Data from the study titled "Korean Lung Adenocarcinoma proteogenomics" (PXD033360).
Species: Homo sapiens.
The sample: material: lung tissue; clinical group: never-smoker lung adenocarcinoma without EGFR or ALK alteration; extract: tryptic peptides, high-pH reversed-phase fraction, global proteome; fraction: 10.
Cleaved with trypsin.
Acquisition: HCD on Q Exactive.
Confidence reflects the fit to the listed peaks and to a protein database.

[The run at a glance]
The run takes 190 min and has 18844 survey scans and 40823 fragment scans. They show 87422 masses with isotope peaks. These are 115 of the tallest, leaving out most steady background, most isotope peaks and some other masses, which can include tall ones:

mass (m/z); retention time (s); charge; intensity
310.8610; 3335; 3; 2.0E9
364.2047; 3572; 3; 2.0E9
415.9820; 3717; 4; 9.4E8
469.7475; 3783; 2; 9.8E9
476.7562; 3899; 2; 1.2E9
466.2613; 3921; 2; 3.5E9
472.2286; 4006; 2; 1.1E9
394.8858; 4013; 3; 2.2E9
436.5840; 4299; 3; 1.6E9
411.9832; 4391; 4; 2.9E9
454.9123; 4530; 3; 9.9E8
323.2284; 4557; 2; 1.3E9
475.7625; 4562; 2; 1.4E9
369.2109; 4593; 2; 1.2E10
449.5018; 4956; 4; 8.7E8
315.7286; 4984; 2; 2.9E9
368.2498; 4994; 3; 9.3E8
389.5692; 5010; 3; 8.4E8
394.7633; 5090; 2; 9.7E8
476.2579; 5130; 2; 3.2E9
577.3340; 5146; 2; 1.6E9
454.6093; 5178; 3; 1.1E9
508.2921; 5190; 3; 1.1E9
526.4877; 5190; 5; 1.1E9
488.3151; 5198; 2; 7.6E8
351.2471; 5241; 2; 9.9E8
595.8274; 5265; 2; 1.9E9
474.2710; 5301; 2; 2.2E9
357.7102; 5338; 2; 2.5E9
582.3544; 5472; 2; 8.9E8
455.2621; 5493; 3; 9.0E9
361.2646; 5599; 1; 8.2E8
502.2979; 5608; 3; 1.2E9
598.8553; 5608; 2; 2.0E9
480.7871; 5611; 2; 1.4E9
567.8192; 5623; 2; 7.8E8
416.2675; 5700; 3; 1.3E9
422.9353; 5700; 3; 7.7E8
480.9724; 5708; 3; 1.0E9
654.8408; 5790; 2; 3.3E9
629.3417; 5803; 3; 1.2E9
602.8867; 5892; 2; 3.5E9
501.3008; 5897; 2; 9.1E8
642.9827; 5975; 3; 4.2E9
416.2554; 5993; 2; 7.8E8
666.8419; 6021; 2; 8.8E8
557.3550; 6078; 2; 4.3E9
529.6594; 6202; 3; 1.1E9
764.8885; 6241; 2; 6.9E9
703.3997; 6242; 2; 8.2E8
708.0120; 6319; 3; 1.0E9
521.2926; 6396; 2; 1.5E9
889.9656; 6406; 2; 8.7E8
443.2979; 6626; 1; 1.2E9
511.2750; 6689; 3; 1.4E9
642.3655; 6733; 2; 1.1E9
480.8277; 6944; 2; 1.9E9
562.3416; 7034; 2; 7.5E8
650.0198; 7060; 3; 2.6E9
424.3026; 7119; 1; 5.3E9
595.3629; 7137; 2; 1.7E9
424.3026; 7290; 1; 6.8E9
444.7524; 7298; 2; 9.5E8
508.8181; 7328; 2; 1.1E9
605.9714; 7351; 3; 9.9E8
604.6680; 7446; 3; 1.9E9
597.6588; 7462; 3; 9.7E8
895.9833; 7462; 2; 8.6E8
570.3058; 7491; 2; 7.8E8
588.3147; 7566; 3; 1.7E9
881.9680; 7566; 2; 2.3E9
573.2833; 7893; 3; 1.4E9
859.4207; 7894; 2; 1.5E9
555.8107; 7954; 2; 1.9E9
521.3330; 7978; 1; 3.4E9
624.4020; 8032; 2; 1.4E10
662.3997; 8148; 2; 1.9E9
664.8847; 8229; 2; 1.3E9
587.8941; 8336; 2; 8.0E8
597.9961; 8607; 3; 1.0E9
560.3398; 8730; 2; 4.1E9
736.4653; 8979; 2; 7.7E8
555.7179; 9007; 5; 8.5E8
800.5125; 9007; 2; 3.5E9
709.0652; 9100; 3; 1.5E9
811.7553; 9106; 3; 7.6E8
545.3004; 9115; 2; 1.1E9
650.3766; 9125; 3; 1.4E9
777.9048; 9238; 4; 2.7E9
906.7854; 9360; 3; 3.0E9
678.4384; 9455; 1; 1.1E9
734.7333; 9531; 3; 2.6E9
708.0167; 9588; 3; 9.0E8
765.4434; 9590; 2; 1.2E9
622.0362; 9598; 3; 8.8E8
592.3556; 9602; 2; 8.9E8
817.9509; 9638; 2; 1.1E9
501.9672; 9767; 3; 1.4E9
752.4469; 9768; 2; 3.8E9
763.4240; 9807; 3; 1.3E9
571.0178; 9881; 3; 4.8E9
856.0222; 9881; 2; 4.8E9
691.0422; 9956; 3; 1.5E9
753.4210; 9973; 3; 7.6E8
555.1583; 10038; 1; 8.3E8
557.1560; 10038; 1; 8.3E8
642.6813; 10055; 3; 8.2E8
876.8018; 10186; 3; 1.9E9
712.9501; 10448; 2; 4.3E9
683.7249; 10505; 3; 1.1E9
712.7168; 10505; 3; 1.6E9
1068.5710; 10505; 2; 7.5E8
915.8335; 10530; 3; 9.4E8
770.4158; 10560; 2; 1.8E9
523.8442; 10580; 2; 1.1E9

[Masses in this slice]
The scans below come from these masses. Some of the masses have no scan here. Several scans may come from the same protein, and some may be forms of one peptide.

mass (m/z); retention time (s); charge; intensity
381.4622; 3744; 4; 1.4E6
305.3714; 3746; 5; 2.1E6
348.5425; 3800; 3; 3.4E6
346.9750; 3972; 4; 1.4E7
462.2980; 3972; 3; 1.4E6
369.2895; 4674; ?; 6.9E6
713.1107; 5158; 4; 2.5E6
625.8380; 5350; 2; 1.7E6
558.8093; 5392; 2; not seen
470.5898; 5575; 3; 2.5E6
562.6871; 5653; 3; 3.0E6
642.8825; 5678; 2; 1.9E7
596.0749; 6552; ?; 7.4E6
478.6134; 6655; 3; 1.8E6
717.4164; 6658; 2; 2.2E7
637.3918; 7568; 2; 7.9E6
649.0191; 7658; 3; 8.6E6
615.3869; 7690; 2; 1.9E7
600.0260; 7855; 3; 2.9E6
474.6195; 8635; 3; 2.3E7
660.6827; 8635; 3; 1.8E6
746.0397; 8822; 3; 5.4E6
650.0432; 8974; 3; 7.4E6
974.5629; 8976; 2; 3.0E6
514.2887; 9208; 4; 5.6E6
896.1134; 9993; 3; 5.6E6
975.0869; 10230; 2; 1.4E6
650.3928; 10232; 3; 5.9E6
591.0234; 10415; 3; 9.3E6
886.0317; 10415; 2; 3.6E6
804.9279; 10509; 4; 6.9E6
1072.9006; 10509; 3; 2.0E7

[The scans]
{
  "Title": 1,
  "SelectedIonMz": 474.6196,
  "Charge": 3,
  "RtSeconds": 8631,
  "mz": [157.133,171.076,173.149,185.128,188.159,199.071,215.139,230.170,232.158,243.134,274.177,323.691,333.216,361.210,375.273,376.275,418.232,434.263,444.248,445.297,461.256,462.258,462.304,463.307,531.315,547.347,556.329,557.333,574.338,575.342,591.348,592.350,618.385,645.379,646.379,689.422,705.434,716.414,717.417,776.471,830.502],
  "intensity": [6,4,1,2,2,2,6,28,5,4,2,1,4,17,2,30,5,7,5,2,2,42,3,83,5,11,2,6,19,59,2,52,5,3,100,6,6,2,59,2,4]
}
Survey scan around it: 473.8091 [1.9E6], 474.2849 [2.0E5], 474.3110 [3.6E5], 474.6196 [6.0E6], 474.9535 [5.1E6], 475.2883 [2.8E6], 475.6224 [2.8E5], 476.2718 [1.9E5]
Ion assignments:
m/z 376.275: y1
m/z 463.307: y2
m/z 232.158: y2^2
m/z 592.350: y3
m/z 705.434: y4
m/z 776.471: y5
m/z 361.210: b1
m/z 462.258: b2
m/z 575.342: b3
m/z 646.379: b4
m/z 717.417: b5
m/z 830.502: b6
m/z 445.297: y2-H2O
m/z 574.338: y3-H2O
m/z 444.248: b2-H2O
m/z 557.333: b3-H2O
m/z 333.216: a1
m/z 434.263: a2
m/z 547.347: a3
m/z 618.385: a4
m/z 689.422: a5
m/z 157.133: internal IA-CO
m/z 185.128: internal IA
m/z 215.139: internal TI
m/z 243.134: internal LE
m/z 230.170: cleaved tag
Possible peptides:
* [TMT6plex]-MTIAALESK[TMT6plex]: 0.99
Source protein: Myosin-14 (MYH14, Q7Z406)

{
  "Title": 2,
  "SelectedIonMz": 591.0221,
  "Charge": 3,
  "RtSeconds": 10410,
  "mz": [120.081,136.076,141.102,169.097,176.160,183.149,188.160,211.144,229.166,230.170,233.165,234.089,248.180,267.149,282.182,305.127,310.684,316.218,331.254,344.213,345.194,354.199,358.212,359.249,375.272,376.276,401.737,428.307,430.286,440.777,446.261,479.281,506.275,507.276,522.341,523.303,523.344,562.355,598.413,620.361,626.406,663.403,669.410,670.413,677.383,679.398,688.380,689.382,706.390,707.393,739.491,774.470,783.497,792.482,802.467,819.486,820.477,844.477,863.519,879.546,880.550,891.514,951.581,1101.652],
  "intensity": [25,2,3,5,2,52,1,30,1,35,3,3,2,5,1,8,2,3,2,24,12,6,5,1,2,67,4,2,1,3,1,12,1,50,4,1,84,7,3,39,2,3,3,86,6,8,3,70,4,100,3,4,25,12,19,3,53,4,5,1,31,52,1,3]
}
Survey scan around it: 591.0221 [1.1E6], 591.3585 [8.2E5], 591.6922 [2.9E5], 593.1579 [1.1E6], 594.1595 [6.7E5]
Ion assignments:
m/z 376.276: y1
m/z 523.344: y2
m/z 670.413: y3
m/z 783.497: y4
m/z 880.550: y5
m/z 440.777: y5^2
m/z 951.581: y6
m/z 344.213: b1
m/z 507.276: b2
m/z 620.361: b3
m/z 707.393: b4
m/z 820.477: b5
m/z 891.514: b6
m/z 1101.652: b8
m/z 359.249: y1-NH3
m/z 863.519: y5-NH3
m/z 689.382: b4-H2O
m/z 802.467: b5-H2O
m/z 316.218: a1
m/z 479.281: a2
m/z 679.398: a4
m/z 792.482: a5
m/z 141.102: internal AP-CO
m/z 169.097: internal AP
m/z 183.149: internal PL-CO
m/z 211.144: internal PL
m/z 282.182: internal LAP
m/z 358.212: internal PLF
m/z 120.081: imm(F)
m/z 136.076: imm(Y)
m/z 230.170: cleaved tag
Possible peptides:
* [TMT6plex]-NYLSLAPLFFK[TMT6plex]: 0.99
Source protein: AP-3 complex subunit delta-1 (AP3D1, O14617)

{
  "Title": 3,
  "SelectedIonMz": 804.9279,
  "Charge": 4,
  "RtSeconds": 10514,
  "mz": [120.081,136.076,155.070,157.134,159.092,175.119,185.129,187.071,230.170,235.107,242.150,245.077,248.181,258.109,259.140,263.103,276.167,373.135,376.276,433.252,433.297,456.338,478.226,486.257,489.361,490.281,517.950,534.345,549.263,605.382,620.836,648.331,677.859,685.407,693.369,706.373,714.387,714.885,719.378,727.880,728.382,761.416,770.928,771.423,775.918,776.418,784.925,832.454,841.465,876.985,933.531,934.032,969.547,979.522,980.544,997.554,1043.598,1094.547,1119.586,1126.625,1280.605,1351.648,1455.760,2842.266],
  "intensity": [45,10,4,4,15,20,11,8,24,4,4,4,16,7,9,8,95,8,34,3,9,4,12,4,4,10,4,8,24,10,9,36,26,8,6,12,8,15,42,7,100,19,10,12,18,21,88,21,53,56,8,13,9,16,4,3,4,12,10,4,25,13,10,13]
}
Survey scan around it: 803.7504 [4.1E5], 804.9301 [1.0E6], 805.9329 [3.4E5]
Ion assignments:
m/z 175.119: y1
m/z 276.167: y2
m/z 478.226: y4
m/z 549.263: y5
m/z 648.331: y6
m/z 761.416: y7
m/z 832.454: y8
m/z 979.522: y9
m/z 1094.547: y10
m/z 1280.605: y12
m/z 1351.648: y13
m/z 490.281: b6^2
m/z 1126.625: b7
m/z 620.836: b8^2
m/z 677.859: b10^2
m/z 1455.760: b11
m/z 728.382: b11^2
m/z 784.925: b12^2
m/z 841.465: b13^2
m/z 876.985: b14^2
m/z 933.531: b15^2
m/z 997.554: b17^2
m/z 1119.586: b19^2
m/z 259.140: y2-NH3
m/z 719.378: b11-H2O^2
m/z 775.918: b12-H2O^2
m/z 776.418: b12-NH3^2
m/z 157.134: internal LA-CO
m/z 185.129: internal LA
m/z 187.071: internal GE
m/z 235.107: internal FS
m/z 242.150: internal IAG
m/z 245.077: internal ED
m/z 258.109: internal AGE
m/z 263.103: internal DF
m/z 373.135: internal AGED
m/z 120.081: imm(F)
m/z 136.076: imm(Y)
m/z 230.170: cleaved tag
m/z 934.032: b15^2 isotope
Possible peptides:
* [TMT6plex]-RFSPYVFNGGTILAIAGEDFAIVASDTR: 0.99
Source protein: Proteasome subunit beta type-1 (PSMB1, P20618)

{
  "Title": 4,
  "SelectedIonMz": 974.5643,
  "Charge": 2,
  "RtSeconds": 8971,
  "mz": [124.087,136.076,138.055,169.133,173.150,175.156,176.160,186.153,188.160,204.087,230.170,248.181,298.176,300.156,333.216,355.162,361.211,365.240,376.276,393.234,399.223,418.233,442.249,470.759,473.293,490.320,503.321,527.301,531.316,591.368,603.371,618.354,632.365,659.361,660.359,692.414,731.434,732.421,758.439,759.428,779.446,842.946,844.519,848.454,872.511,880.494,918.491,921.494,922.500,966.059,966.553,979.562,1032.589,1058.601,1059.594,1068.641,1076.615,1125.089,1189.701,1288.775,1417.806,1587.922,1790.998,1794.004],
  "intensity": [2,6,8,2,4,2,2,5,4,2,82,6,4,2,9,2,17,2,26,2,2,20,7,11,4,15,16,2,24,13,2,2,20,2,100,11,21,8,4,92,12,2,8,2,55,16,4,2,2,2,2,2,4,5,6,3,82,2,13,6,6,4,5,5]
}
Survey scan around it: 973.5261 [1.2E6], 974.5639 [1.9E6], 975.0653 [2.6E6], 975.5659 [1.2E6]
Ion assignments:
m/z 376.276: y1
m/z 490.320: y2
m/z 591.368: y3
m/z 692.414: y4
m/z 779.446: y5
m/z 880.494: y6
m/z 979.562: y7
m/z 1076.615: y8
m/z 1189.701: y9
m/z 1288.775: y10
m/z 1417.806: y11
m/z 1587.922: y13
m/z 361.211: b1
m/z 418.233: b2
m/z 531.316: b3
m/z 660.359: b4
m/z 759.428: b5
m/z 872.511: b6
m/z 1068.641: b8
m/z 473.293: y2-NH3
m/z 1058.601: y8-H2O
m/z 1059.594: y8-NH3
m/z 333.216: a1
m/z 503.321: a3
m/z 632.365: a4
m/z 731.434: a5
m/z 844.519: a6
m/z 966.059: precursor-NH3^2
m/z 298.176: internal PVT
m/z 300.156: internal GLE
m/z 399.223: internal GLEV
m/z 230.170: cleaved tag
m/z 966.553: precursor-NH3^2 isotope
Possible peptides:
* [TMT6plex]-MGLEVIPVTSTTNK[TMT6plex]: 0.99
Source protein: Pre-mRNA 3'-end-processing factor FIP1 (FIP1L1, Q6UN15)

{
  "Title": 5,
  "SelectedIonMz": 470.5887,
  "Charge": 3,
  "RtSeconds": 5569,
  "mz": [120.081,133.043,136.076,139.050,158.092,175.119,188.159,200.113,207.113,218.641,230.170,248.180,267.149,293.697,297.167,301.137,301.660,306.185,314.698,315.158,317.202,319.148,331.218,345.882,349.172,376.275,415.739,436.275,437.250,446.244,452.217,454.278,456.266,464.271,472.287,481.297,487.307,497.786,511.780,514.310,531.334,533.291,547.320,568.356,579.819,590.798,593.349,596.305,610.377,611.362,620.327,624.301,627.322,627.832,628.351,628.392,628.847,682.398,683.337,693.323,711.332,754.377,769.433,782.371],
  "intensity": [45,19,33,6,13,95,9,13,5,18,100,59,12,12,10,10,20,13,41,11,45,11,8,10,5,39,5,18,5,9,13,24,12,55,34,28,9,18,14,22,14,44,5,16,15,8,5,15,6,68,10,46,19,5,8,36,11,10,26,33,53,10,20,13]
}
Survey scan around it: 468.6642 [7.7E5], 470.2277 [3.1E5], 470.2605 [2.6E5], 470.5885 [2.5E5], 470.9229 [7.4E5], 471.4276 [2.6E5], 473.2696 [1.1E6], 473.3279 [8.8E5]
Ion assignments:
m/z 175.119: y1
m/z 331.218: y2
m/z 531.334: y4
m/z 628.392: y5
m/z 314.698: y5^2
m/z 317.202: b1
m/z 464.271: b2
m/z 624.301: b3
m/z 711.332: b4
m/z 782.371: b5
m/z 158.092: y1-NH3
m/z 514.310: y4-NH3
m/z 610.377: y5-H2O
m/z 611.362: y5-NH3
m/z 306.185: y5-NH3^2
m/z 682.398: y6-NH3
m/z 769.433: y7-NH3
m/z 693.323: b4-H2O
m/z 436.275: a2
m/z 596.305: a3
m/z 683.337: a4
m/z 754.377: a5
m/z 454.278: internal PSLR
m/z 120.081: imm(F)
m/z 133.043: imm(C(cam))
m/z 230.170: cleaved tag
Possible peptides:
* [TMT6plex]-SFC[Carbamidomethyl]SAPSLRR: 0.99
Source protein: Zinc finger protein 687 (ZNF687, Q8N1G0)

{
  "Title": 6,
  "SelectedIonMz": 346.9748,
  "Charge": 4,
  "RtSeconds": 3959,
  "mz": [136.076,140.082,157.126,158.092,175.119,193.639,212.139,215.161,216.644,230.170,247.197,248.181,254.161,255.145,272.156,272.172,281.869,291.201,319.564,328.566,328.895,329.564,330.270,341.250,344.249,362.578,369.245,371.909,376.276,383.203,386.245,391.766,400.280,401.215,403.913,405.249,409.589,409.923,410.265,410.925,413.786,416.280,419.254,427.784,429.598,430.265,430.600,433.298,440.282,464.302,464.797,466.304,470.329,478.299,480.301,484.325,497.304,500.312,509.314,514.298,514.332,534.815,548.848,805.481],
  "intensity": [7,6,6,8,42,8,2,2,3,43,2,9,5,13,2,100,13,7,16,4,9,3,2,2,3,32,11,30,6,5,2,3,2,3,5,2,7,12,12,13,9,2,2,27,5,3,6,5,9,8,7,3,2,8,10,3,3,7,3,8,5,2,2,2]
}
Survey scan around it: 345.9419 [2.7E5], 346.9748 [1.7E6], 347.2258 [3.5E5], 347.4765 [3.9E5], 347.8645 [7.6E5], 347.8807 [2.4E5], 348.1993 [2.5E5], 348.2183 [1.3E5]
Ion assignments:
m/z 175.119: y1
m/z 272.172: y2
m/z 401.215: y3
m/z 514.298: y4
m/z 464.797: y6^2
m/z 500.312: y7^2
m/z 193.639: b1^2
m/z 514.332: b3
m/z 291.201: b4^3
m/z 328.895: b5^3
m/z 371.909: b6^3
m/z 158.092: y1-NH3
m/z 254.161: y2-H2O
m/z 255.145: y2-NH3
m/z 383.203: y3-H2O
m/z 440.282: b2-NH3
m/z 497.304: b3-NH3
m/z 427.784: b4-NH3^2
m/z 484.325: b5-NH3^2
m/z 548.848: b6-NH3^2
m/z 230.170: cleaved tag
Possible peptides:
* [TMT6plex]-RAGK[TMT6plex]LEPR: 0.99
Source protein: Myosin-14 (MYH14, Q7Z406)

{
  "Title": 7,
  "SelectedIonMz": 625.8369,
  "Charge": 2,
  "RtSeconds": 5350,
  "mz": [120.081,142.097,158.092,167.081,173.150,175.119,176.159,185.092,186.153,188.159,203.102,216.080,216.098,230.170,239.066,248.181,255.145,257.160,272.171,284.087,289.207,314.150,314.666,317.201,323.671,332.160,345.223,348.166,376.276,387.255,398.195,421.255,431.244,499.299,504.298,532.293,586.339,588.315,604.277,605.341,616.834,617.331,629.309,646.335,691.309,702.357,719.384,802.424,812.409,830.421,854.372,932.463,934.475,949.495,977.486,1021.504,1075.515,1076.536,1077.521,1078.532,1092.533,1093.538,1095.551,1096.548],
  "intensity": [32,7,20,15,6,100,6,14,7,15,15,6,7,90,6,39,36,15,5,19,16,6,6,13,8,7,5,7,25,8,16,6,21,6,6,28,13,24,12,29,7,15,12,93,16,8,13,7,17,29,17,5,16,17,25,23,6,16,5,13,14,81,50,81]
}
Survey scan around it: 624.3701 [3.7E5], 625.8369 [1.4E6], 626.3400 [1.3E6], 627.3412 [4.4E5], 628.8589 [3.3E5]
Ion assignments:
m/z 175.119: y1
m/z 421.255: y3
m/z 605.341: y5
m/z 719.384: y6
m/z 934.475: y8
m/z 317.201: b1
m/z 431.244: b2
m/z 532.293: b3
m/z 646.335: b4
m/z 830.421: b6
m/z 977.486: b7
m/z 158.092: y1-NH3
m/z 257.160: y2-NH3
m/z 588.315: y5-NH3
m/z 702.357: y6-NH3
m/z 802.424: y7-H2O
m/z 629.309: b4-NH3
m/z 812.409: b6-H2O
m/z 289.207: a1
m/z 504.298: a3
m/z 949.495: a7
m/z 616.834: precursor-H2O^2
m/z 167.081: internal PS-H2O
m/z 185.092: internal PS
m/z 216.098: internal NT
m/z 314.150: internal PSF-H2O
m/z 332.160: internal PSF
m/z 120.081: imm(F)
m/z 230.170: cleaved tag
Possible peptides:
* [TMT6plex]-SNTNPSFVR: 0.99
Source protein: Myosin-14 (MYH14, Q7Z406)

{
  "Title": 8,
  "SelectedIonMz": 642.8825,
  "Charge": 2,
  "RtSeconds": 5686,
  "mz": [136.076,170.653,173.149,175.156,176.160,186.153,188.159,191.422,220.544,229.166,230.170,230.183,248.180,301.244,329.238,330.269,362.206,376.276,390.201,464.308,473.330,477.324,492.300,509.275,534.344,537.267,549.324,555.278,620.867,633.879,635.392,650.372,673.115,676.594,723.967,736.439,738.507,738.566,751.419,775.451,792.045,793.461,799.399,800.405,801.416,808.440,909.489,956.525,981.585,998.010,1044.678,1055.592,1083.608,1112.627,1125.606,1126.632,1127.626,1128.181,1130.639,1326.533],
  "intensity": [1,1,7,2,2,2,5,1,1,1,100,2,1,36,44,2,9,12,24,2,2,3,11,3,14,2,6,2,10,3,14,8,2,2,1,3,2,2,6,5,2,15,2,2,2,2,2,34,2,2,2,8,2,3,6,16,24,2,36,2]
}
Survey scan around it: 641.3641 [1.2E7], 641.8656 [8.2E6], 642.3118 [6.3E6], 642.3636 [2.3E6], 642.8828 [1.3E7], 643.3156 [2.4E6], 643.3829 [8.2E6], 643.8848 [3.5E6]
Ion assignments:
m/z 376.276: y1
m/z 477.324: y2
m/z 534.344: y3
m/z 635.392: y4
m/z 736.439: y5
m/z 793.461: y6
m/z 956.525: y7
m/z 329.238: b1
m/z 492.300: b2
m/z 549.324: b3
m/z 650.372: b4
m/z 751.419: b5
m/z 808.440: b6
m/z 909.489: b7
m/z 775.451: y6-H2O
m/z 301.244: a1
m/z 464.308: a2
m/z 633.879: precursor-H2O^2
m/z 136.076: imm(Y)
m/z 230.170: cleaved tag
Possible peptides:
* [TMT6plex]-VYGTTGTK[TMT6plex]: 0.99
Source protein: Pre-mRNA 3'-end-processing factor FIP1 (FIP1L1, Q6UN15)

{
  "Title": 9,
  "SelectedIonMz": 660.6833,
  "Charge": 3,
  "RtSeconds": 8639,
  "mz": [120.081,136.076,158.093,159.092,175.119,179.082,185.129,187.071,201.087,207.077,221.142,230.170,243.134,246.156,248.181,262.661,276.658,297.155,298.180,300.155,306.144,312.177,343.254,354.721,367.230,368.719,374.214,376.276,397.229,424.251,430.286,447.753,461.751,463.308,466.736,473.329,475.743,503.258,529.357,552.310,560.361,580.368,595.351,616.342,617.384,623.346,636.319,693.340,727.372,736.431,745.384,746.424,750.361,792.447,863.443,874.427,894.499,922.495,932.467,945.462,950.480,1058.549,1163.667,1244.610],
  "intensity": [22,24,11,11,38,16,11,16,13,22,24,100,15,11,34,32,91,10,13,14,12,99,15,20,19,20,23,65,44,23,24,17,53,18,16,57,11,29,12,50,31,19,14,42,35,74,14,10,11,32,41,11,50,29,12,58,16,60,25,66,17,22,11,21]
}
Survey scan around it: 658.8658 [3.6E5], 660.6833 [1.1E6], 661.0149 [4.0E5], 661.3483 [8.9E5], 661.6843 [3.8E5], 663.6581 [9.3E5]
Ion assignments:
m/z 175.119: y1
m/z 246.156: y2
m/z 374.214: y3
m/z 503.258: y4
m/z 616.342: y5
m/z 745.384: y6
m/z 874.427: y7
m/z 945.462: y8
m/z 1058.549: y9
m/z 1244.610: y11
m/z 367.230: b1
m/z 424.251: b2
m/z 552.310: b3
m/z 276.658: b3^2
m/z 623.346: b4
m/z 312.177: b4^2
m/z 736.431: b5
m/z 368.719: b5^2
m/z 397.229: b6^2
m/z 922.495: b7
m/z 461.751: b7^2
m/z 158.093: y1-NH3
m/z 727.372: y6-H2O
m/z 595.351: a4
m/z 894.499: a7
m/z 185.129: internal AL
m/z 187.071: internal GE
m/z 201.087: internal AE
m/z 243.134: internal EL
m/z 300.155: internal LGE
m/z 230.170: cleaved tag
Possible peptides:
* [TMT6plex]-HGQALGELAEQ[Deamidated]LEQAR: 0.99
Source protein: Myosin-14 (MYH14, Q7Z406)

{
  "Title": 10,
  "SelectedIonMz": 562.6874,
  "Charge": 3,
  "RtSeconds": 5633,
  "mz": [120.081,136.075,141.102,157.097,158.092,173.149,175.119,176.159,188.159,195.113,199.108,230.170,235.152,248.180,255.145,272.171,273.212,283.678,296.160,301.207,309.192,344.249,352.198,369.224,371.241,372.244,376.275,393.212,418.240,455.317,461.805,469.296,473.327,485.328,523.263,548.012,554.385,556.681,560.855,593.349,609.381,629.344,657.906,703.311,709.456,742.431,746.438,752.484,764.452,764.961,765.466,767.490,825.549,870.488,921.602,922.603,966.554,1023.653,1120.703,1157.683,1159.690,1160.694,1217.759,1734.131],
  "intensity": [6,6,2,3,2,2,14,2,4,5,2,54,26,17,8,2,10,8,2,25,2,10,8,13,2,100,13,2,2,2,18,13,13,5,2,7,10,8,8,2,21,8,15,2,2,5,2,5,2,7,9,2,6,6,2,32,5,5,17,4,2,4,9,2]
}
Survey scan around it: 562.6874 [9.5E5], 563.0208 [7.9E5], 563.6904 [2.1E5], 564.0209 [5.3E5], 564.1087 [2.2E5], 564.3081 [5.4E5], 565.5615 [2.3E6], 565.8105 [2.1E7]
Ion assignments:
m/z 175.119: y1
m/z 272.171: y2
m/z 369.224: y3
m/z 825.549: y5
m/z 922.603: y6
m/z 461.805: y6^2
m/z 1023.653: y7
m/z 1120.703: y8
m/z 560.855: y8^2
m/z 1217.759: y9
m/z 609.381: y9^2
m/z 657.906: y10^2
m/z 301.207: b1
m/z 372.244: b2
m/z 469.296: b3
m/z 764.452: b6
m/z 158.092: y1-NH3
m/z 255.145: y2-NH3
m/z 352.198: y3-NH3
m/z 709.456: y4-NH3
m/z 746.438: b6-H2O
m/z 273.212: a1
m/z 344.249: a2
m/z 556.681: precursor-H2O^3
m/z 195.113: internal PP
m/z 199.108: internal PT
m/z 296.160: internal PPT
m/z 393.212: internal PPPT
m/z 455.317: internal K[TMT6plex]P
m/z 554.385: internal PVK[TMT6plex]
m/z 752.484: internal PTPVK[TMT6plex]
m/z 230.170: cleaved tag
Possible peptides:
* [TMT6plex]-AAPPPTPVK[TMT6plex]PPR: 0.99
Source protein: Caveolae-associated protein 3 (CAVIN3, Q969G5)

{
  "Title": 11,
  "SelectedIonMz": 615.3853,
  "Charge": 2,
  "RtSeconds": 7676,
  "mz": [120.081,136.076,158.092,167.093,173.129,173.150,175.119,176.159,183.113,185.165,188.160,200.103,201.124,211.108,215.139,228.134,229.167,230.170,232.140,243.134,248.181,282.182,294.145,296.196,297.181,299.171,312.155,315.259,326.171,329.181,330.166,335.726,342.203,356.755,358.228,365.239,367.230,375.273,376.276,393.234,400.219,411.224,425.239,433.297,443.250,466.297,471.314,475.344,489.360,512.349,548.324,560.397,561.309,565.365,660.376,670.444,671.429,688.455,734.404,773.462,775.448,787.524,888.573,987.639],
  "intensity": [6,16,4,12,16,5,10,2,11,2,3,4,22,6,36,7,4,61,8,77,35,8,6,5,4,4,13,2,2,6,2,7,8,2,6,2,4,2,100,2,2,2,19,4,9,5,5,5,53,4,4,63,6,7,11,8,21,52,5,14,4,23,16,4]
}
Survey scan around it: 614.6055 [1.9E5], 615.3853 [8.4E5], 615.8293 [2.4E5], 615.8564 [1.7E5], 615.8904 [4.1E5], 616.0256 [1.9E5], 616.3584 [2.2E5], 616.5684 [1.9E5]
Ion assignments:
m/z 376.276: y1
m/z 489.360: y2
m/z 560.397: y3
m/z 688.455: y4
m/z 787.524: y5
m/z 888.573: y6
m/z 987.639: y7
m/z 243.134: b2
m/z 342.203: b3
m/z 443.250: b4
m/z 670.444: y4-H2O
m/z 671.429: y4-NH3
m/z 425.239: b4-H2O
m/z 215.139: a2
m/z 173.129: internal VT-CO
m/z 183.113: internal VT-H2O
m/z 200.103: internal QA
m/z 201.124: internal VT
m/z 228.134: internal VQ
m/z 299.171: internal VQA
m/z 312.155: internal EVT-H2O
m/z 329.181: internal TVQ
m/z 330.166: internal EVT
m/z 400.219: internal TVQA
m/z 230.170: cleaved tag
Possible peptides:
* LEVTVQALK[TMT6plex]: 0.99
Source protein: Myosin-14 (MYH14, Q7Z406)

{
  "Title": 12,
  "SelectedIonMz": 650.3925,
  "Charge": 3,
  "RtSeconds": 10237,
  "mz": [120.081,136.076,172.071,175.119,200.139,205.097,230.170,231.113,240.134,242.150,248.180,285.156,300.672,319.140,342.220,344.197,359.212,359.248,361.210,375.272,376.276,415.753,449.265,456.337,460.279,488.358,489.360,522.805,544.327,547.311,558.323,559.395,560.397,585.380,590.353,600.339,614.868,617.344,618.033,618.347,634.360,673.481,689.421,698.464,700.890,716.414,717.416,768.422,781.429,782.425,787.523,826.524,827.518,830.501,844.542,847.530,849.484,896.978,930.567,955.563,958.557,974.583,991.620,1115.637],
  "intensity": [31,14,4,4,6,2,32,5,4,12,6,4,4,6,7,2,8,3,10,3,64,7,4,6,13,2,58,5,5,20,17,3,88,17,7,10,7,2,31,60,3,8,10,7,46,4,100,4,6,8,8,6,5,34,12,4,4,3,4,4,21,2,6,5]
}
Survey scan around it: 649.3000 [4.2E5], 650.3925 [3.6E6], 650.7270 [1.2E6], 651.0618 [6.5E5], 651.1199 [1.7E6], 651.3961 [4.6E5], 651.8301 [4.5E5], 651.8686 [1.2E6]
Ion assignments:
m/z 376.276: y1
m/z 489.360: y2
m/z 560.397: y3
m/z 673.481: y4
m/z 787.523: y5
m/z 844.542: y6
m/z 991.620: y7
m/z 361.210: b1
m/z 460.279: b2
m/z 547.311: b3
m/z 618.347: b4
m/z 717.416: b5
m/z 830.501: b6
m/z 958.557: b7
m/z 359.248: y1-NH3
m/z 827.518: y6-NH3
m/z 974.583: y7-NH3
m/z 600.339: b4-H2O
m/z 590.353: a4
m/z 689.421: a5
m/z 930.567: a7
m/z 172.071: internal GN
m/z 205.097: internal FG
m/z 242.150: internal LQ
m/z 285.156: internal GNI
m/z 319.140: internal FGN
m/z 120.081: imm(F)
m/z 230.170: cleaved tag
Possible peptides:
* [TMT6plex]-MVSAVLQFGNIALK[TMT6plex]: 0.99
Source protein: Myosin-14 (MYH14, Q7Z406)

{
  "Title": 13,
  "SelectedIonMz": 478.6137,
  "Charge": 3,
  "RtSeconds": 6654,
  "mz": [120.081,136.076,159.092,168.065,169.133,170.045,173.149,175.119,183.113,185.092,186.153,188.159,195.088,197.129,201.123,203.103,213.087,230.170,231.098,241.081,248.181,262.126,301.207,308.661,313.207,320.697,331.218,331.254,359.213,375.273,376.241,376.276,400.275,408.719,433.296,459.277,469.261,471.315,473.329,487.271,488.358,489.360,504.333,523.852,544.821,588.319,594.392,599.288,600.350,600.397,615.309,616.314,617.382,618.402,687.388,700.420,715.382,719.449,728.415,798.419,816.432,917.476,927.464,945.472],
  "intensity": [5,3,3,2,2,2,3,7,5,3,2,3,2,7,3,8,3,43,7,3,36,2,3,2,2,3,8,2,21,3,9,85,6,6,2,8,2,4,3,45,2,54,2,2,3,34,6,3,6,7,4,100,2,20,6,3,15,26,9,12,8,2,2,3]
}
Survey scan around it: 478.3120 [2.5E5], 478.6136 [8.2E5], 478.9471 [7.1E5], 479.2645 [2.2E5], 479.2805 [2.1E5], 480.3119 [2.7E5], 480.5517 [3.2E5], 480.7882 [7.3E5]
Ion assignments:
m/z 376.276: y1
m/z 489.360: y2
m/z 618.402: y3
m/z 719.449: y4
m/z 359.213: b1
m/z 487.271: b2
m/z 616.314: b3
m/z 715.382: b4
m/z 816.432: b5
m/z 945.472: b6
m/z 600.397: y3-H2O
m/z 469.261: b2-H2O
m/z 599.288: b3-NH3
m/z 798.419: b5-H2O
m/z 927.464: b6-H2O
m/z 331.218: a1
m/z 459.277: a2
m/z 588.319: a3
m/z 687.388: a4
m/z 917.476: a6
m/z 183.113: internal VT-H2O
m/z 201.123: internal VT
m/z 203.103: internal TE-CO
m/z 213.087: internal TE-H2O
m/z 231.098: internal TE
m/z 230.170: cleaved tag
Possible peptides:
* [TMT6plex]-EQEVTELK[TMT6plex]: 0.99
Source protein: Myosin-14 (MYH14, Q7Z406)

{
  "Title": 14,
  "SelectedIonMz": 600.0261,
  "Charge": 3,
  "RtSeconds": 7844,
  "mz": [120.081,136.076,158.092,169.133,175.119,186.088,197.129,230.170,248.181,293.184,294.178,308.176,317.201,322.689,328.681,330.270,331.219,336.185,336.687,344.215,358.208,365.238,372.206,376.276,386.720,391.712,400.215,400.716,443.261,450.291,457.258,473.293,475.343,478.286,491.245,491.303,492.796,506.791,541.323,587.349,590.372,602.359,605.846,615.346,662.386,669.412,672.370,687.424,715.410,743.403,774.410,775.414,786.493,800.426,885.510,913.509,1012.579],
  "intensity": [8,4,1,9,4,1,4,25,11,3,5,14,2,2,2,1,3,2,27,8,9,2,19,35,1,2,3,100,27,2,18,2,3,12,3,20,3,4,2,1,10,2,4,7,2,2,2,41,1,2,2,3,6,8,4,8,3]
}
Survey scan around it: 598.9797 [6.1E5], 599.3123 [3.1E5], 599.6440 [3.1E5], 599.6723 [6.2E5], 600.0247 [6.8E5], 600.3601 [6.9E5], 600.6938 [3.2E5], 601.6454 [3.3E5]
Ion assignments:
m/z 376.276: y1
m/z 491.303: y2
m/z 590.372: y3
m/z 687.424: y4
m/z 344.215: y4^2
m/z 786.493: y5
m/z 331.219: b1
m/z 478.286: b2
m/z 615.346: b3
m/z 308.176: b3^2
m/z 672.370: b4
m/z 336.687: b4^2
m/z 743.403: b5
m/z 372.206: b5^2
m/z 800.426: b6
m/z 400.716: b6^2
m/z 913.509: b7
m/z 457.258: b7^2
m/z 1012.579: b8
m/z 506.791: b8^2
m/z 473.293: y2-H2O
m/z 669.412: y4-H2O
m/z 391.712: b6-H2O^2
m/z 450.291: a2
m/z 587.349: a3
m/z 715.410: a5
m/z 885.510: a7
m/z 169.133: internal VP-CO
m/z 186.088: internal GAG
m/z 197.129: internal VP
m/z 120.081: imm(F)
m/z 230.170: cleaved tag
Possible peptides:
* [TMT6plex]-TFHGAGLVVPVDK[TMT6plex]: 0.99
Source protein: Histone PARylation factor 1 (HPF1, Q9NWY4)

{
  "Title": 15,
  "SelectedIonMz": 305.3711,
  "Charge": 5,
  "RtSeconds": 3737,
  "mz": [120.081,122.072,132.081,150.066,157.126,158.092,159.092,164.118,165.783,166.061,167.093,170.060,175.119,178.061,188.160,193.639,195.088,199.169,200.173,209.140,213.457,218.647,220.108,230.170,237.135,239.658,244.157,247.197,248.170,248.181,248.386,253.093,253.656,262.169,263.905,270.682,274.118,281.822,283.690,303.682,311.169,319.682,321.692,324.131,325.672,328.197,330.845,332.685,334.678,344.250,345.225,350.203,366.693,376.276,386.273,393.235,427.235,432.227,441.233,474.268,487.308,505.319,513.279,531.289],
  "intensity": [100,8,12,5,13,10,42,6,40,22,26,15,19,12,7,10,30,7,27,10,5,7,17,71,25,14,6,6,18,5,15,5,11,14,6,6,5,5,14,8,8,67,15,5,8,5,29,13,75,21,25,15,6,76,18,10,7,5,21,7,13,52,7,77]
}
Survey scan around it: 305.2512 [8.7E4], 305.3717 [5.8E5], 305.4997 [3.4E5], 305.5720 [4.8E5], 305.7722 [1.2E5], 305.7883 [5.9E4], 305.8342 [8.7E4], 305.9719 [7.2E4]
Ion assignments:
m/z 376.276: y1
m/z 505.319: y2
m/z 321.692: y3^2
m/z 350.203: y4^2
m/z 386.273: b1
m/z 193.639: b1^2
m/z 262.169: b2^2
m/z 319.682: b3^2
m/z 213.457: b3^3
m/z 441.233: b5^2
m/z 487.308: y2-H2O
m/z 244.157: y2-H2O^2
m/z 253.656: b2-NH3^2
m/z 311.169: b3-NH3^2
m/z 432.227: b5-H2O^2
m/z 324.131: internal GHE
m/z 159.092: imm(W)
m/z 230.170: cleaved tag
Possible peptides:
* [TMT6plex]-RHDWGHEK[TMT6plex]: 0.99
Source protein: Kininogen-1 (KNG1, P01042)

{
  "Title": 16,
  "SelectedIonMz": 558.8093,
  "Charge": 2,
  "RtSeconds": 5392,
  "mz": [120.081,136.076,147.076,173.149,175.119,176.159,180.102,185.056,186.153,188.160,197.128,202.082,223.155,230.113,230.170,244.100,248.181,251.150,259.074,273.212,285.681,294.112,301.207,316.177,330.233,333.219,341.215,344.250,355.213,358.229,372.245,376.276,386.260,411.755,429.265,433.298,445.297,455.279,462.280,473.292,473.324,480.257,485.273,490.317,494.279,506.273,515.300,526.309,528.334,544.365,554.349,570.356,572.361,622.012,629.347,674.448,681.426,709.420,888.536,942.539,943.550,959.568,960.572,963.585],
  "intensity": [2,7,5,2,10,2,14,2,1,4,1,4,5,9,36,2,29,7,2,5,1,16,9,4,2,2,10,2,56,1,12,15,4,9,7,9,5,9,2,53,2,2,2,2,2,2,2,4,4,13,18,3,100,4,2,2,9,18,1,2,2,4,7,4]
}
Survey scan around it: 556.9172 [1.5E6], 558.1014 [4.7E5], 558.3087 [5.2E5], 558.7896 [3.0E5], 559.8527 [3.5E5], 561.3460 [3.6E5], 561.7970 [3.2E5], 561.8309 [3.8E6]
Ion assignments:
m/z 147.076: y1
m/z 294.112: y2
m/z 301.207: b1
m/z 372.245: b2
m/z 473.292: b3
m/z 572.361: b4
m/z 709.420: b5
m/z 355.213: b5^2
m/z 411.755: b6^2
m/z 485.273: b7^2
m/z 230.113: y2-CH4SO
m/z 480.257: y4-CH4SO
m/z 455.279: b3-H2O
m/z 554.349: b4-H2O
m/z 273.212: a1
m/z 344.250: a2
m/z 445.297: a3
m/z 544.365: a4
m/z 681.426: a5
m/z 526.309: precursor-CH4SO^2
m/z 223.155: internal HL-CO
m/z 251.150: internal HL
m/z 230.170: cleaved tag
Possible peptides:
* [TMT6plex]-AATVHLM[Oxidation]Q isolated at M+1: 0.99
Source protein: Tetratricopeptide repeat protein 38 (TTC38, Q5R3I4)

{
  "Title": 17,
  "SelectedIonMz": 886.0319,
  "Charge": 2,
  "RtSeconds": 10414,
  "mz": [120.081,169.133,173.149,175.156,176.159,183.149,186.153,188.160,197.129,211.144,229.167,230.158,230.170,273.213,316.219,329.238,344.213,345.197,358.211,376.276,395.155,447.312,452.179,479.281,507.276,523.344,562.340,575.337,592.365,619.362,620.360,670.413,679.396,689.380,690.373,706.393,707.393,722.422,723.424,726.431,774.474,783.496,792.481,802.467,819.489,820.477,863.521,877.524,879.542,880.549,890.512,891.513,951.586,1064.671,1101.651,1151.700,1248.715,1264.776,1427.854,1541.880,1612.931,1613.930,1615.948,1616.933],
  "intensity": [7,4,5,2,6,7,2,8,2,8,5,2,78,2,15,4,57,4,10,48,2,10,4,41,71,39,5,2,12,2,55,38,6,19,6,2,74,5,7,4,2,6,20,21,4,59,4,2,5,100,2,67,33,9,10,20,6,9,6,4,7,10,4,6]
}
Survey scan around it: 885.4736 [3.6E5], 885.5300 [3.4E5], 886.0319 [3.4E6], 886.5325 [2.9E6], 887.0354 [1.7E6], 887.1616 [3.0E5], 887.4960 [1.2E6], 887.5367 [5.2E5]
The same neutral mass as scan 2, in a different charge state and at about the same time. The peaks in common include scan 2's b6, b8, y1, y2, y3, y4, y5 and y6.
Ion assignments:
m/z 376.276: y1
m/z 523.344: y2
m/z 670.413: y3
m/z 783.496: y4
m/z 880.549: y5
m/z 951.586: y6
m/z 1064.671: y7
m/z 1151.700: y8
m/z 1264.776: y9
m/z 1427.854: y10
m/z 344.213: b1
m/z 507.276: b2
m/z 620.360: b3
m/z 707.393: b4
m/z 820.477: b5
m/z 891.513: b6
m/z 1101.651: b8
m/z 1248.715: b9
m/z 863.521: y5-NH3
m/z 689.380: b4-H2O
m/z 690.373: b4-NH3
m/z 802.467: b5-H2O
m/z 316.219: a1
m/z 479.281: a2
m/z 592.365: a3
m/z 679.396: a4
m/z 792.481: a5
m/z 877.524: precursor-NH3^2
m/z 183.149: internal PL-CO
m/z 211.144: internal PL
m/z 358.211: internal PLF
m/z 120.081: imm(F)
m/z 230.170: cleaved tag
Possible peptides:
* [TMT6plex]-NYLSLAPLFFK[TMT6plex]: 0.99
Source protein: AP-3 complex subunit delta-1 (AP3D1, O14617)

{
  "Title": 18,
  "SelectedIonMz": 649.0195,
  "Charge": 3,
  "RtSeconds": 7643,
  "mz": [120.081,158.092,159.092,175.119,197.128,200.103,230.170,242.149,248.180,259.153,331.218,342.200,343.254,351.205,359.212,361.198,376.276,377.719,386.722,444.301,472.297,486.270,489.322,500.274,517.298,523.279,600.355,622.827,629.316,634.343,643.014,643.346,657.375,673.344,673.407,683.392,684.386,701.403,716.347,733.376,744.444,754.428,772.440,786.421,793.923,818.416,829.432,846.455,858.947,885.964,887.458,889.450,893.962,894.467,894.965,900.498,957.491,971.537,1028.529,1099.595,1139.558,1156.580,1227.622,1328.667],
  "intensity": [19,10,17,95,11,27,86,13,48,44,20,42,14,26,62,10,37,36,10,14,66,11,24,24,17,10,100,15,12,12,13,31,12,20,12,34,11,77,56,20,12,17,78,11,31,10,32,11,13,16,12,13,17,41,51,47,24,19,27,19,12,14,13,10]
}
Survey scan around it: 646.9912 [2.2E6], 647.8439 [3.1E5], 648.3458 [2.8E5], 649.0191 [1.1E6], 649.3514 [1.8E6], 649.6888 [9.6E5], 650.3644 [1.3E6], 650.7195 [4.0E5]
Ion assignments:
m/z 175.119: y1
m/z 331.218: y2
m/z 517.298: y3
m/z 259.153: y3^2
m/z 733.376: y5
m/z 846.455: y6
m/z 523.279: y8^2
m/z 622.827: y10^2
m/z 673.344: y11^2
m/z 793.923: y13^2
m/z 359.212: b1
m/z 472.297: b2
m/z 600.355: b3
m/z 701.403: b4
m/z 772.440: b5
m/z 900.498: b6
m/z 971.537: b7
m/z 1099.595: b8
m/z 885.964: b13^2
m/z 158.092: y1-NH3
m/z 500.274: y3-NH3
m/z 629.316: y4-NH3
m/z 716.347: y5-NH3
m/z 829.432: y6-NH3
m/z 957.491: y7-NH3
m/z 1028.529: y8-NH3
m/z 1156.580: y9-NH3
m/z 1227.622: y10-NH3
m/z 1328.667: y11-NH3
m/z 683.392: b4-H2O
m/z 754.428: b5-H2O
m/z 444.301: a2
m/z 673.407: a4
m/z 744.444: a5
m/z 643.014: precursor-H2O^3
m/z 643.346: precursor-NH3^3
m/z 200.103: internal AQ
m/z 242.149: internal LQ
m/z 159.092: imm(W)
m/z 230.170: cleaved tag
Possible peptides:
* [TMT6plex]-ELQTAQAQLSEWRR: 0.99
Source protein: Myosin-14 (MYH14, Q7Z406)

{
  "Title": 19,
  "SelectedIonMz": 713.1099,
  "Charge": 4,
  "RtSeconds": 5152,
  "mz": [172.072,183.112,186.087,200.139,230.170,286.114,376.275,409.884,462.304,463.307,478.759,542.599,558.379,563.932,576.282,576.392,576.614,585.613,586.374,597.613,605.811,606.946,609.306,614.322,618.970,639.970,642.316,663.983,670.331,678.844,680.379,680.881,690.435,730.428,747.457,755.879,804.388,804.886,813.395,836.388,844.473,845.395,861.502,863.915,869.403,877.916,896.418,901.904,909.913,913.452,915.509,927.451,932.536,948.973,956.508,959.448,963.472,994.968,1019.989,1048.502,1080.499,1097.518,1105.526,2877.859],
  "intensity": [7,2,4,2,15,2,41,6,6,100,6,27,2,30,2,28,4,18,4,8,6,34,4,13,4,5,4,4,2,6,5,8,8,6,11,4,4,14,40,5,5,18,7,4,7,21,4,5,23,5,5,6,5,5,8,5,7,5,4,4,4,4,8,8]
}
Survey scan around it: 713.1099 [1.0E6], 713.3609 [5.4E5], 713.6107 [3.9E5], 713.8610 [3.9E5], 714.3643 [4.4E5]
Ion assignments:
m/z 376.275: y1
m/z 463.307: y2
m/z 576.392: y3
m/z 690.435: y4
m/z 747.457: y5
m/z 861.502: y6
m/z 932.536: y7
m/z 869.403: y14^2
m/z 956.508: b6
m/z 478.759: b6^2
m/z 614.322: b8^2
m/z 409.884: b8^3
m/z 678.844: b9^2
m/z 845.395: b12^2
m/z 563.932: b12^3
m/z 909.913: b13^2
m/z 606.946: b13^3
m/z 959.448: b14^2
m/z 639.970: b14^3
m/z 994.968: b15^2
m/z 1080.499: b17^2
m/z 558.379: y3-H2O
m/z 730.428: y5-NH3
m/z 844.473: y6-NH3
m/z 915.509: y7-NH3
m/z 605.811: b8-NH3^2
m/z 836.388: b12-H2O^2
m/z 172.072: internal NG
m/z 186.087: internal AN
m/z 286.114: internal NGN
m/z 230.170: cleaved tag
Possible peptides:
* [TMT6plex]-RQAQQDRDEM[Oxidation]ADEVANGNLSK[TMT6plex]: 0.99
Source protein: Myosin-14 (MYH14, Q7Z406)

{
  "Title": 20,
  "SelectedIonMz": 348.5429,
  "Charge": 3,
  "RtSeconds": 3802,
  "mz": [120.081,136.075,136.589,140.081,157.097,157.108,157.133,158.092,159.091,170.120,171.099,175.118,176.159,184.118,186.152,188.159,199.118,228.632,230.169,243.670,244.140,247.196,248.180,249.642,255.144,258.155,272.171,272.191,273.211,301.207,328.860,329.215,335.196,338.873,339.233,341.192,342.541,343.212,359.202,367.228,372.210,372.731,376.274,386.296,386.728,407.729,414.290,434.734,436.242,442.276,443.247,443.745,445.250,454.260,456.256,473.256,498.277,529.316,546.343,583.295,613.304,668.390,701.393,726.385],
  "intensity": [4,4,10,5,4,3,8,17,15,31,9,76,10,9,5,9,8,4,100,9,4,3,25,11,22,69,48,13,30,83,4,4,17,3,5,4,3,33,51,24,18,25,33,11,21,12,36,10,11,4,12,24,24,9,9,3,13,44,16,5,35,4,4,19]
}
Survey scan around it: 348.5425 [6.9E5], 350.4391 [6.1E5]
Ion assignments:
m/z 175.118: y1
m/z 272.171: y2
m/z 136.589: y2^2
m/z 359.202: y3
m/z 258.155: y4^2
m/z 372.210: y6^2
m/z 301.207: b1
m/z 414.290: b2
m/z 529.316: b3
m/z 343.212: b4^2
m/z 386.728: b5^2
m/z 157.108: y1-H2O
m/z 158.092: y1-NH3
m/z 255.144: y2-NH3
m/z 341.192: y3-H2O
m/z 171.099: y3-H2O^2
m/z 498.277: y4-NH3
m/z 249.642: y4-NH3^2
m/z 613.304: y5-NH3
m/z 726.385: y6-NH3
m/z 668.390: b4-NH3
m/z 273.211: a1
m/z 386.296: a2
m/z 342.541: precursor-H2O^3
m/z 244.140: internal RS
m/z 230.169: cleaved tag
Possible peptides:
* [TMT6plex]-ALDRSPR: 0.99
Source protein: Myosin-14 (MYH14, Q7Z406)

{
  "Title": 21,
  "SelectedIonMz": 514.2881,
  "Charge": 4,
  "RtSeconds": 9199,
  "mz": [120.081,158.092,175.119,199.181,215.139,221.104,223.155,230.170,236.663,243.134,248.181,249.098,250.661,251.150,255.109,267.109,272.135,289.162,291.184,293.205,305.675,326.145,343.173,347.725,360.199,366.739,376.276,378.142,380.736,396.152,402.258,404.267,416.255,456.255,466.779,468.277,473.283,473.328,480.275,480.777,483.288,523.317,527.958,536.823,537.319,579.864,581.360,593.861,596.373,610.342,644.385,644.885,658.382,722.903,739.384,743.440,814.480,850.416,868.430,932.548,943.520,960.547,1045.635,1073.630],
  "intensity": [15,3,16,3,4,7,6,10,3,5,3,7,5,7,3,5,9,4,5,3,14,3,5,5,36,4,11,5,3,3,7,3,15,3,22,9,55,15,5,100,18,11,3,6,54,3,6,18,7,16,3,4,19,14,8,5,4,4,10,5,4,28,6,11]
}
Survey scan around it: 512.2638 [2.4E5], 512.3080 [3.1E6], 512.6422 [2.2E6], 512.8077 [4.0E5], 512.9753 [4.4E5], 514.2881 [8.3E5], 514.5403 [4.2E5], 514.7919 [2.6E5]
Ion assignments:
m/z 175.119: y1
m/z 289.162: y2
m/z 360.199: y3
m/z 473.283: y4
m/z 610.342: y5
m/z 305.675: y5^2
m/z 739.384: y6
m/z 868.430: y7
m/z 250.661: b2^2
m/z 380.736: b4^2
m/z 416.255: b5^2
m/z 960.547: b6
m/z 480.777: b6^2
m/z 1073.630: b7
m/z 537.319: b7^2
m/z 593.861: b8^2
m/z 658.382: b9^2
m/z 722.903: b10^2
m/z 527.958: b11^3
m/z 158.092: y1-NH3
m/z 272.135: y2-NH3
m/z 343.173: y3-NH3
m/z 456.255: y4-NH3
m/z 850.416: y7-H2O
m/z 483.288: b2-NH3
m/z 596.373: b3-NH3
m/z 743.440: b4-NH3
m/z 814.480: b5-NH3
m/z 943.520: b6-NH3
m/z 932.548: a6
m/z 1045.635: a7
m/z 215.139: internal EI-CO
m/z 223.155: internal HL-CO
m/z 243.134: internal EI
m/z 249.098: internal EH-H2O
m/z 251.150: internal HL
m/z 267.109: internal EH
m/z 378.142: internal EEH-H2O
m/z 396.152: internal EEH
m/z 120.081: imm(F)
m/z 230.170: cleaved tag
Possible peptides:
* [TMT6plex]-RNLFAEIIEEHLANR: 0.99
Source protein: Histone PARylation factor 1 (HPF1, Q9NWY4)

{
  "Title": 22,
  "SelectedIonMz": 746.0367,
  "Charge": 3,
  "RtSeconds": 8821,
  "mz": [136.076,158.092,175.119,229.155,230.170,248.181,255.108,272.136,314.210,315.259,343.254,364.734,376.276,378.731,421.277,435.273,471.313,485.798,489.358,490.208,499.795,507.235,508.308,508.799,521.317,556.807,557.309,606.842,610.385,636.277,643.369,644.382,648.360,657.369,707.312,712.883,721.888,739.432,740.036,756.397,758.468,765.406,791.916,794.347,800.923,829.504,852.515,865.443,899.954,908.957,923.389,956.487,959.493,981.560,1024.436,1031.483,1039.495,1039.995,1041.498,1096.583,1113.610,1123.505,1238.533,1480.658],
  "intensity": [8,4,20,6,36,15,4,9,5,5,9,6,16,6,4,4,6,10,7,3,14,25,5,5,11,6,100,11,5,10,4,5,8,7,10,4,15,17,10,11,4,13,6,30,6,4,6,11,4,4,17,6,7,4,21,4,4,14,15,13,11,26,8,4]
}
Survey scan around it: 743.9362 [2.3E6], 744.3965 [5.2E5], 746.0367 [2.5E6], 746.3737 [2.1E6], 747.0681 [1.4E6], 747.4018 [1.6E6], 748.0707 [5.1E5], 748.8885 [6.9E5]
Ion assignments:
m/z 175.119: y1
m/z 507.235: y4
m/z 636.277: y5
m/z 707.312: y6
m/z 794.347: y7
m/z 923.389: y8
m/z 1024.436: y9
m/z 1123.505: y10
m/z 1238.533: y11
m/z 1480.658: y13
m/z 343.254: b1
m/z 471.313: b2
m/z 314.210: b3^2
m/z 378.731: b4^2
m/z 435.273: b5^2
m/z 499.795: b6^2
m/z 1113.610: b7
m/z 557.309: b7^2
m/z 606.842: b8^2
m/z 657.369: b9^2
m/z 721.888: b10^2
m/z 765.406: b11^2
m/z 800.923: b12^2
m/z 865.443: b13^2
m/z 908.957: b14^2
m/z 158.092: y1-NH3
m/z 272.136: y2-NH3
m/z 490.208: y4-NH3
m/z 610.385: b3-NH3
m/z 739.432: b4-NH3
m/z 852.515: b5-NH3
m/z 981.560: b6-NH3
m/z 1096.583: b7-NH3
m/z 648.360: b9-H2O^2
m/z 712.883: b10-H2O^2
m/z 756.397: b11-H2O^2
m/z 791.916: b12-H2O^2
m/z 899.954: b14-H2O^2
m/z 315.259: a1
m/z 740.036: precursor-H2O^3
m/z 230.170: cleaved tag
Possible peptides:
* [TMT6plex]-LQRELEDVTESAESMNR: 0.90
Source protein: Myosin-14 (MYH14, Q7Z406)

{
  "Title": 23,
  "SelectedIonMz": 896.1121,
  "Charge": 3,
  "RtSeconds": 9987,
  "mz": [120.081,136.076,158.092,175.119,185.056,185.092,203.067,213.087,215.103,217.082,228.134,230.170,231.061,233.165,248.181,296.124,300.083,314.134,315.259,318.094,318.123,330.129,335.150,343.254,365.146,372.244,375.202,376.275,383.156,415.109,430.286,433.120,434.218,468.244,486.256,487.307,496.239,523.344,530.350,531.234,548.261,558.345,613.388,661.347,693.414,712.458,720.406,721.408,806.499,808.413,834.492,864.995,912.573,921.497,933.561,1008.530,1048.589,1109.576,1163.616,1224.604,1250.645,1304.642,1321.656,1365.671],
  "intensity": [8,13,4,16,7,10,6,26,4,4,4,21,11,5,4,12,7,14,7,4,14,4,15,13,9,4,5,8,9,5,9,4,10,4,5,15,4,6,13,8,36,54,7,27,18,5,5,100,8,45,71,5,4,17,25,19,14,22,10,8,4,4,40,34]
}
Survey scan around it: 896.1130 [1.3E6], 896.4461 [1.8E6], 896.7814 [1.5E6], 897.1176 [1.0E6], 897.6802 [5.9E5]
Ion assignments:
m/z 175.119: y1
m/z 335.150: y2
m/z 434.218: y3
m/z 548.261: y4
m/z 661.347: y5
m/z 808.413: y6
m/z 921.497: y7
m/z 1008.530: y8
m/z 1109.576: y9
m/z 1224.604: y10
m/z 1321.656: y11
m/z 343.254: b1
m/z 430.286: b2
m/z 487.307: b3
m/z 558.345: b4
m/z 721.408: b5
m/z 834.492: b6
m/z 933.561: b7
m/z 1048.589: b8
m/z 1163.616: b9
m/z 1250.645: b10
m/z 1365.671: b11
m/z 158.092: y1-NH3
m/z 318.123: y2-NH3
m/z 531.234: y4-NH3
m/z 315.259: a1
m/z 530.350: a4
m/z 693.414: a5
m/z 806.499: a6
m/z 185.056: internal DS-H2O
m/z 185.092: internal DP-CO
m/z 203.067: internal DS
m/z 213.087: internal DP
m/z 215.103: internal VD
m/z 217.082: internal DT
m/z 228.134: internal IN
m/z 231.061: internal DD
m/z 296.124: internal PDT-H2O
m/z 300.083: internal DDS-H2O
m/z 314.134: internal PDT
m/z 318.094: internal DDS
m/z 330.129: internal VDD
m/z 375.202: internal FIN
m/z 433.120: internal DDSD
m/z 120.081: imm(F)
m/z 136.076: imm(Y)
m/z 230.170: cleaved tag
Possible peptides:
* [TMT6plex]-LSGAYLVDDSDPDTSLFINVC[Carbamidomethyl]R: 0.99
Source protein: Cation-independent mannose-6-phosphate receptor (IGF2R, P11717)

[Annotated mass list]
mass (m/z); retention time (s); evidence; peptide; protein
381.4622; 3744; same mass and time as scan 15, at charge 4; [TMT6plex]-RHDWGHEK[TMT6plex]; KNG1
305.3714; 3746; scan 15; [TMT6plex]-RHDWGHEK[TMT6plex]; KNG1
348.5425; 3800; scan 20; [TMT6plex]-ALDRSPR; MYH14
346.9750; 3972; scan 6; [TMT6plex]-RAGK[TMT6plex]LEPR; MYH14
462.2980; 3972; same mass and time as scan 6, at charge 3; [TMT6plex]-RAGK[TMT6plex]LEPR; MYH14
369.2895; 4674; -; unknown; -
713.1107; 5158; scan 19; [TMT6plex]-RQAQQDRDEM[Oxidation]ADEVANGNLSK[TMT6plex]; MYH14
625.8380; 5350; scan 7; [TMT6plex]-SNTNPSFVR; MYH14
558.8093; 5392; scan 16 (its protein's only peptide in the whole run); [TMT6plex]-AATVHLM[Oxidation]Q isolated at M+1; TTC38 (rests on one peptide)
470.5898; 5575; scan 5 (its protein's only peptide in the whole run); [TMT6plex]-SFC[Carbamidomethyl]SAPSLRR; ZNF687 (rests on one peptide)
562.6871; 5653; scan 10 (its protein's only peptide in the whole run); [TMT6plex]-AAPPPTPVK[TMT6plex]PPR; CAVIN3 (rests on one peptide)
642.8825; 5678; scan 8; [TMT6plex]-VYGTTGTK[TMT6plex]; FIP1L1
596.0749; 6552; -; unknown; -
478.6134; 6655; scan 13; [TMT6plex]-EQEVTELK[TMT6plex]; MYH14
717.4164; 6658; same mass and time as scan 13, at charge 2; [TMT6plex]-EQEVTELK[TMT6plex]; MYH14
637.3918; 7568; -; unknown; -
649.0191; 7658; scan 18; [TMT6plex]-ELQTAQAQLSEWRR; MYH14
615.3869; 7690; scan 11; LEVTVQALK[TMT6plex]; MYH14
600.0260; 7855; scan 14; [TMT6plex]-TFHGAGLVVPVDK[TMT6plex]; HPF1
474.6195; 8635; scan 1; [TMT6plex]-MTIAALESK[TMT6plex]; MYH14
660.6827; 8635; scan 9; [TMT6plex]-HGQALGELAEQ[Deamidated]LEQAR; MYH14
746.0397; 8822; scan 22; [TMT6plex]-LQRELEDVTESAESMNR; MYH14
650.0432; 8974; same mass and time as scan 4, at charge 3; [TMT6plex]-MGLEVIPVTSTTNK[TMT6plex]; FIP1L1
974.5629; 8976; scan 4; [TMT6plex]-MGLEVIPVTSTTNK[TMT6plex]; FIP1L1
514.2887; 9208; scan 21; [TMT6plex]-RNLFAEIIEEHLANR; HPF1
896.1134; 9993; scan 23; [TMT6plex]-LSGAYLVDDSDPDTSLFINVC[Carbamidomethyl]R; IGF2R
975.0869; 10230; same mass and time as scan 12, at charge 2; [TMT6plex]-MVSAVLQFGNIALK[TMT6plex]; MYH14
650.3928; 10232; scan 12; [TMT6plex]-MVSAVLQFGNIALK[TMT6plex]; MYH14
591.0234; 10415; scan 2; [TMT6plex]-NYLSLAPLFFK[TMT6plex]; AP3D1
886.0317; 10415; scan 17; [TMT6plex]-NYLSLAPLFFK[TMT6plex]; AP3D1
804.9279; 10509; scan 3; [TMT6plex]-RFSPYVFNGGTILAIAGEDFAIVASDTR; PSMB1
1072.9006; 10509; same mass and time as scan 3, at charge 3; [TMT6plex]-RFSPYVFNGGTILAIAGEDFAIVASDTR; PSMB1

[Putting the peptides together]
- Scans 1, 6, 7, 9, 11, 12, 13, 18, 19, 20 and 22: 11 peptides of Myosin-14 (MYH14, Q7Z406). These scans cover residues 368-381, 462-468, 686-694, 703-710, 1190-1197, 1218-1233, 1382-1395, 1582-1590, 1721-1741, 1831-1839 and 1920-1936 of its 1995 residues.
- Scans 4 and 8: 2 peptides of Pre-mRNA 3'-end-processing factor FIP1 (FIP1L1, Q6UN15). These scans cover residues 128-135 and 197-210 of its 594 residues.
- Scans 14 and 21: 2 peptides of Histone PARylation factor 1 (HPF1, Q9NWY4). These scans cover residues 221-233 and 322-336 of its 346 residues.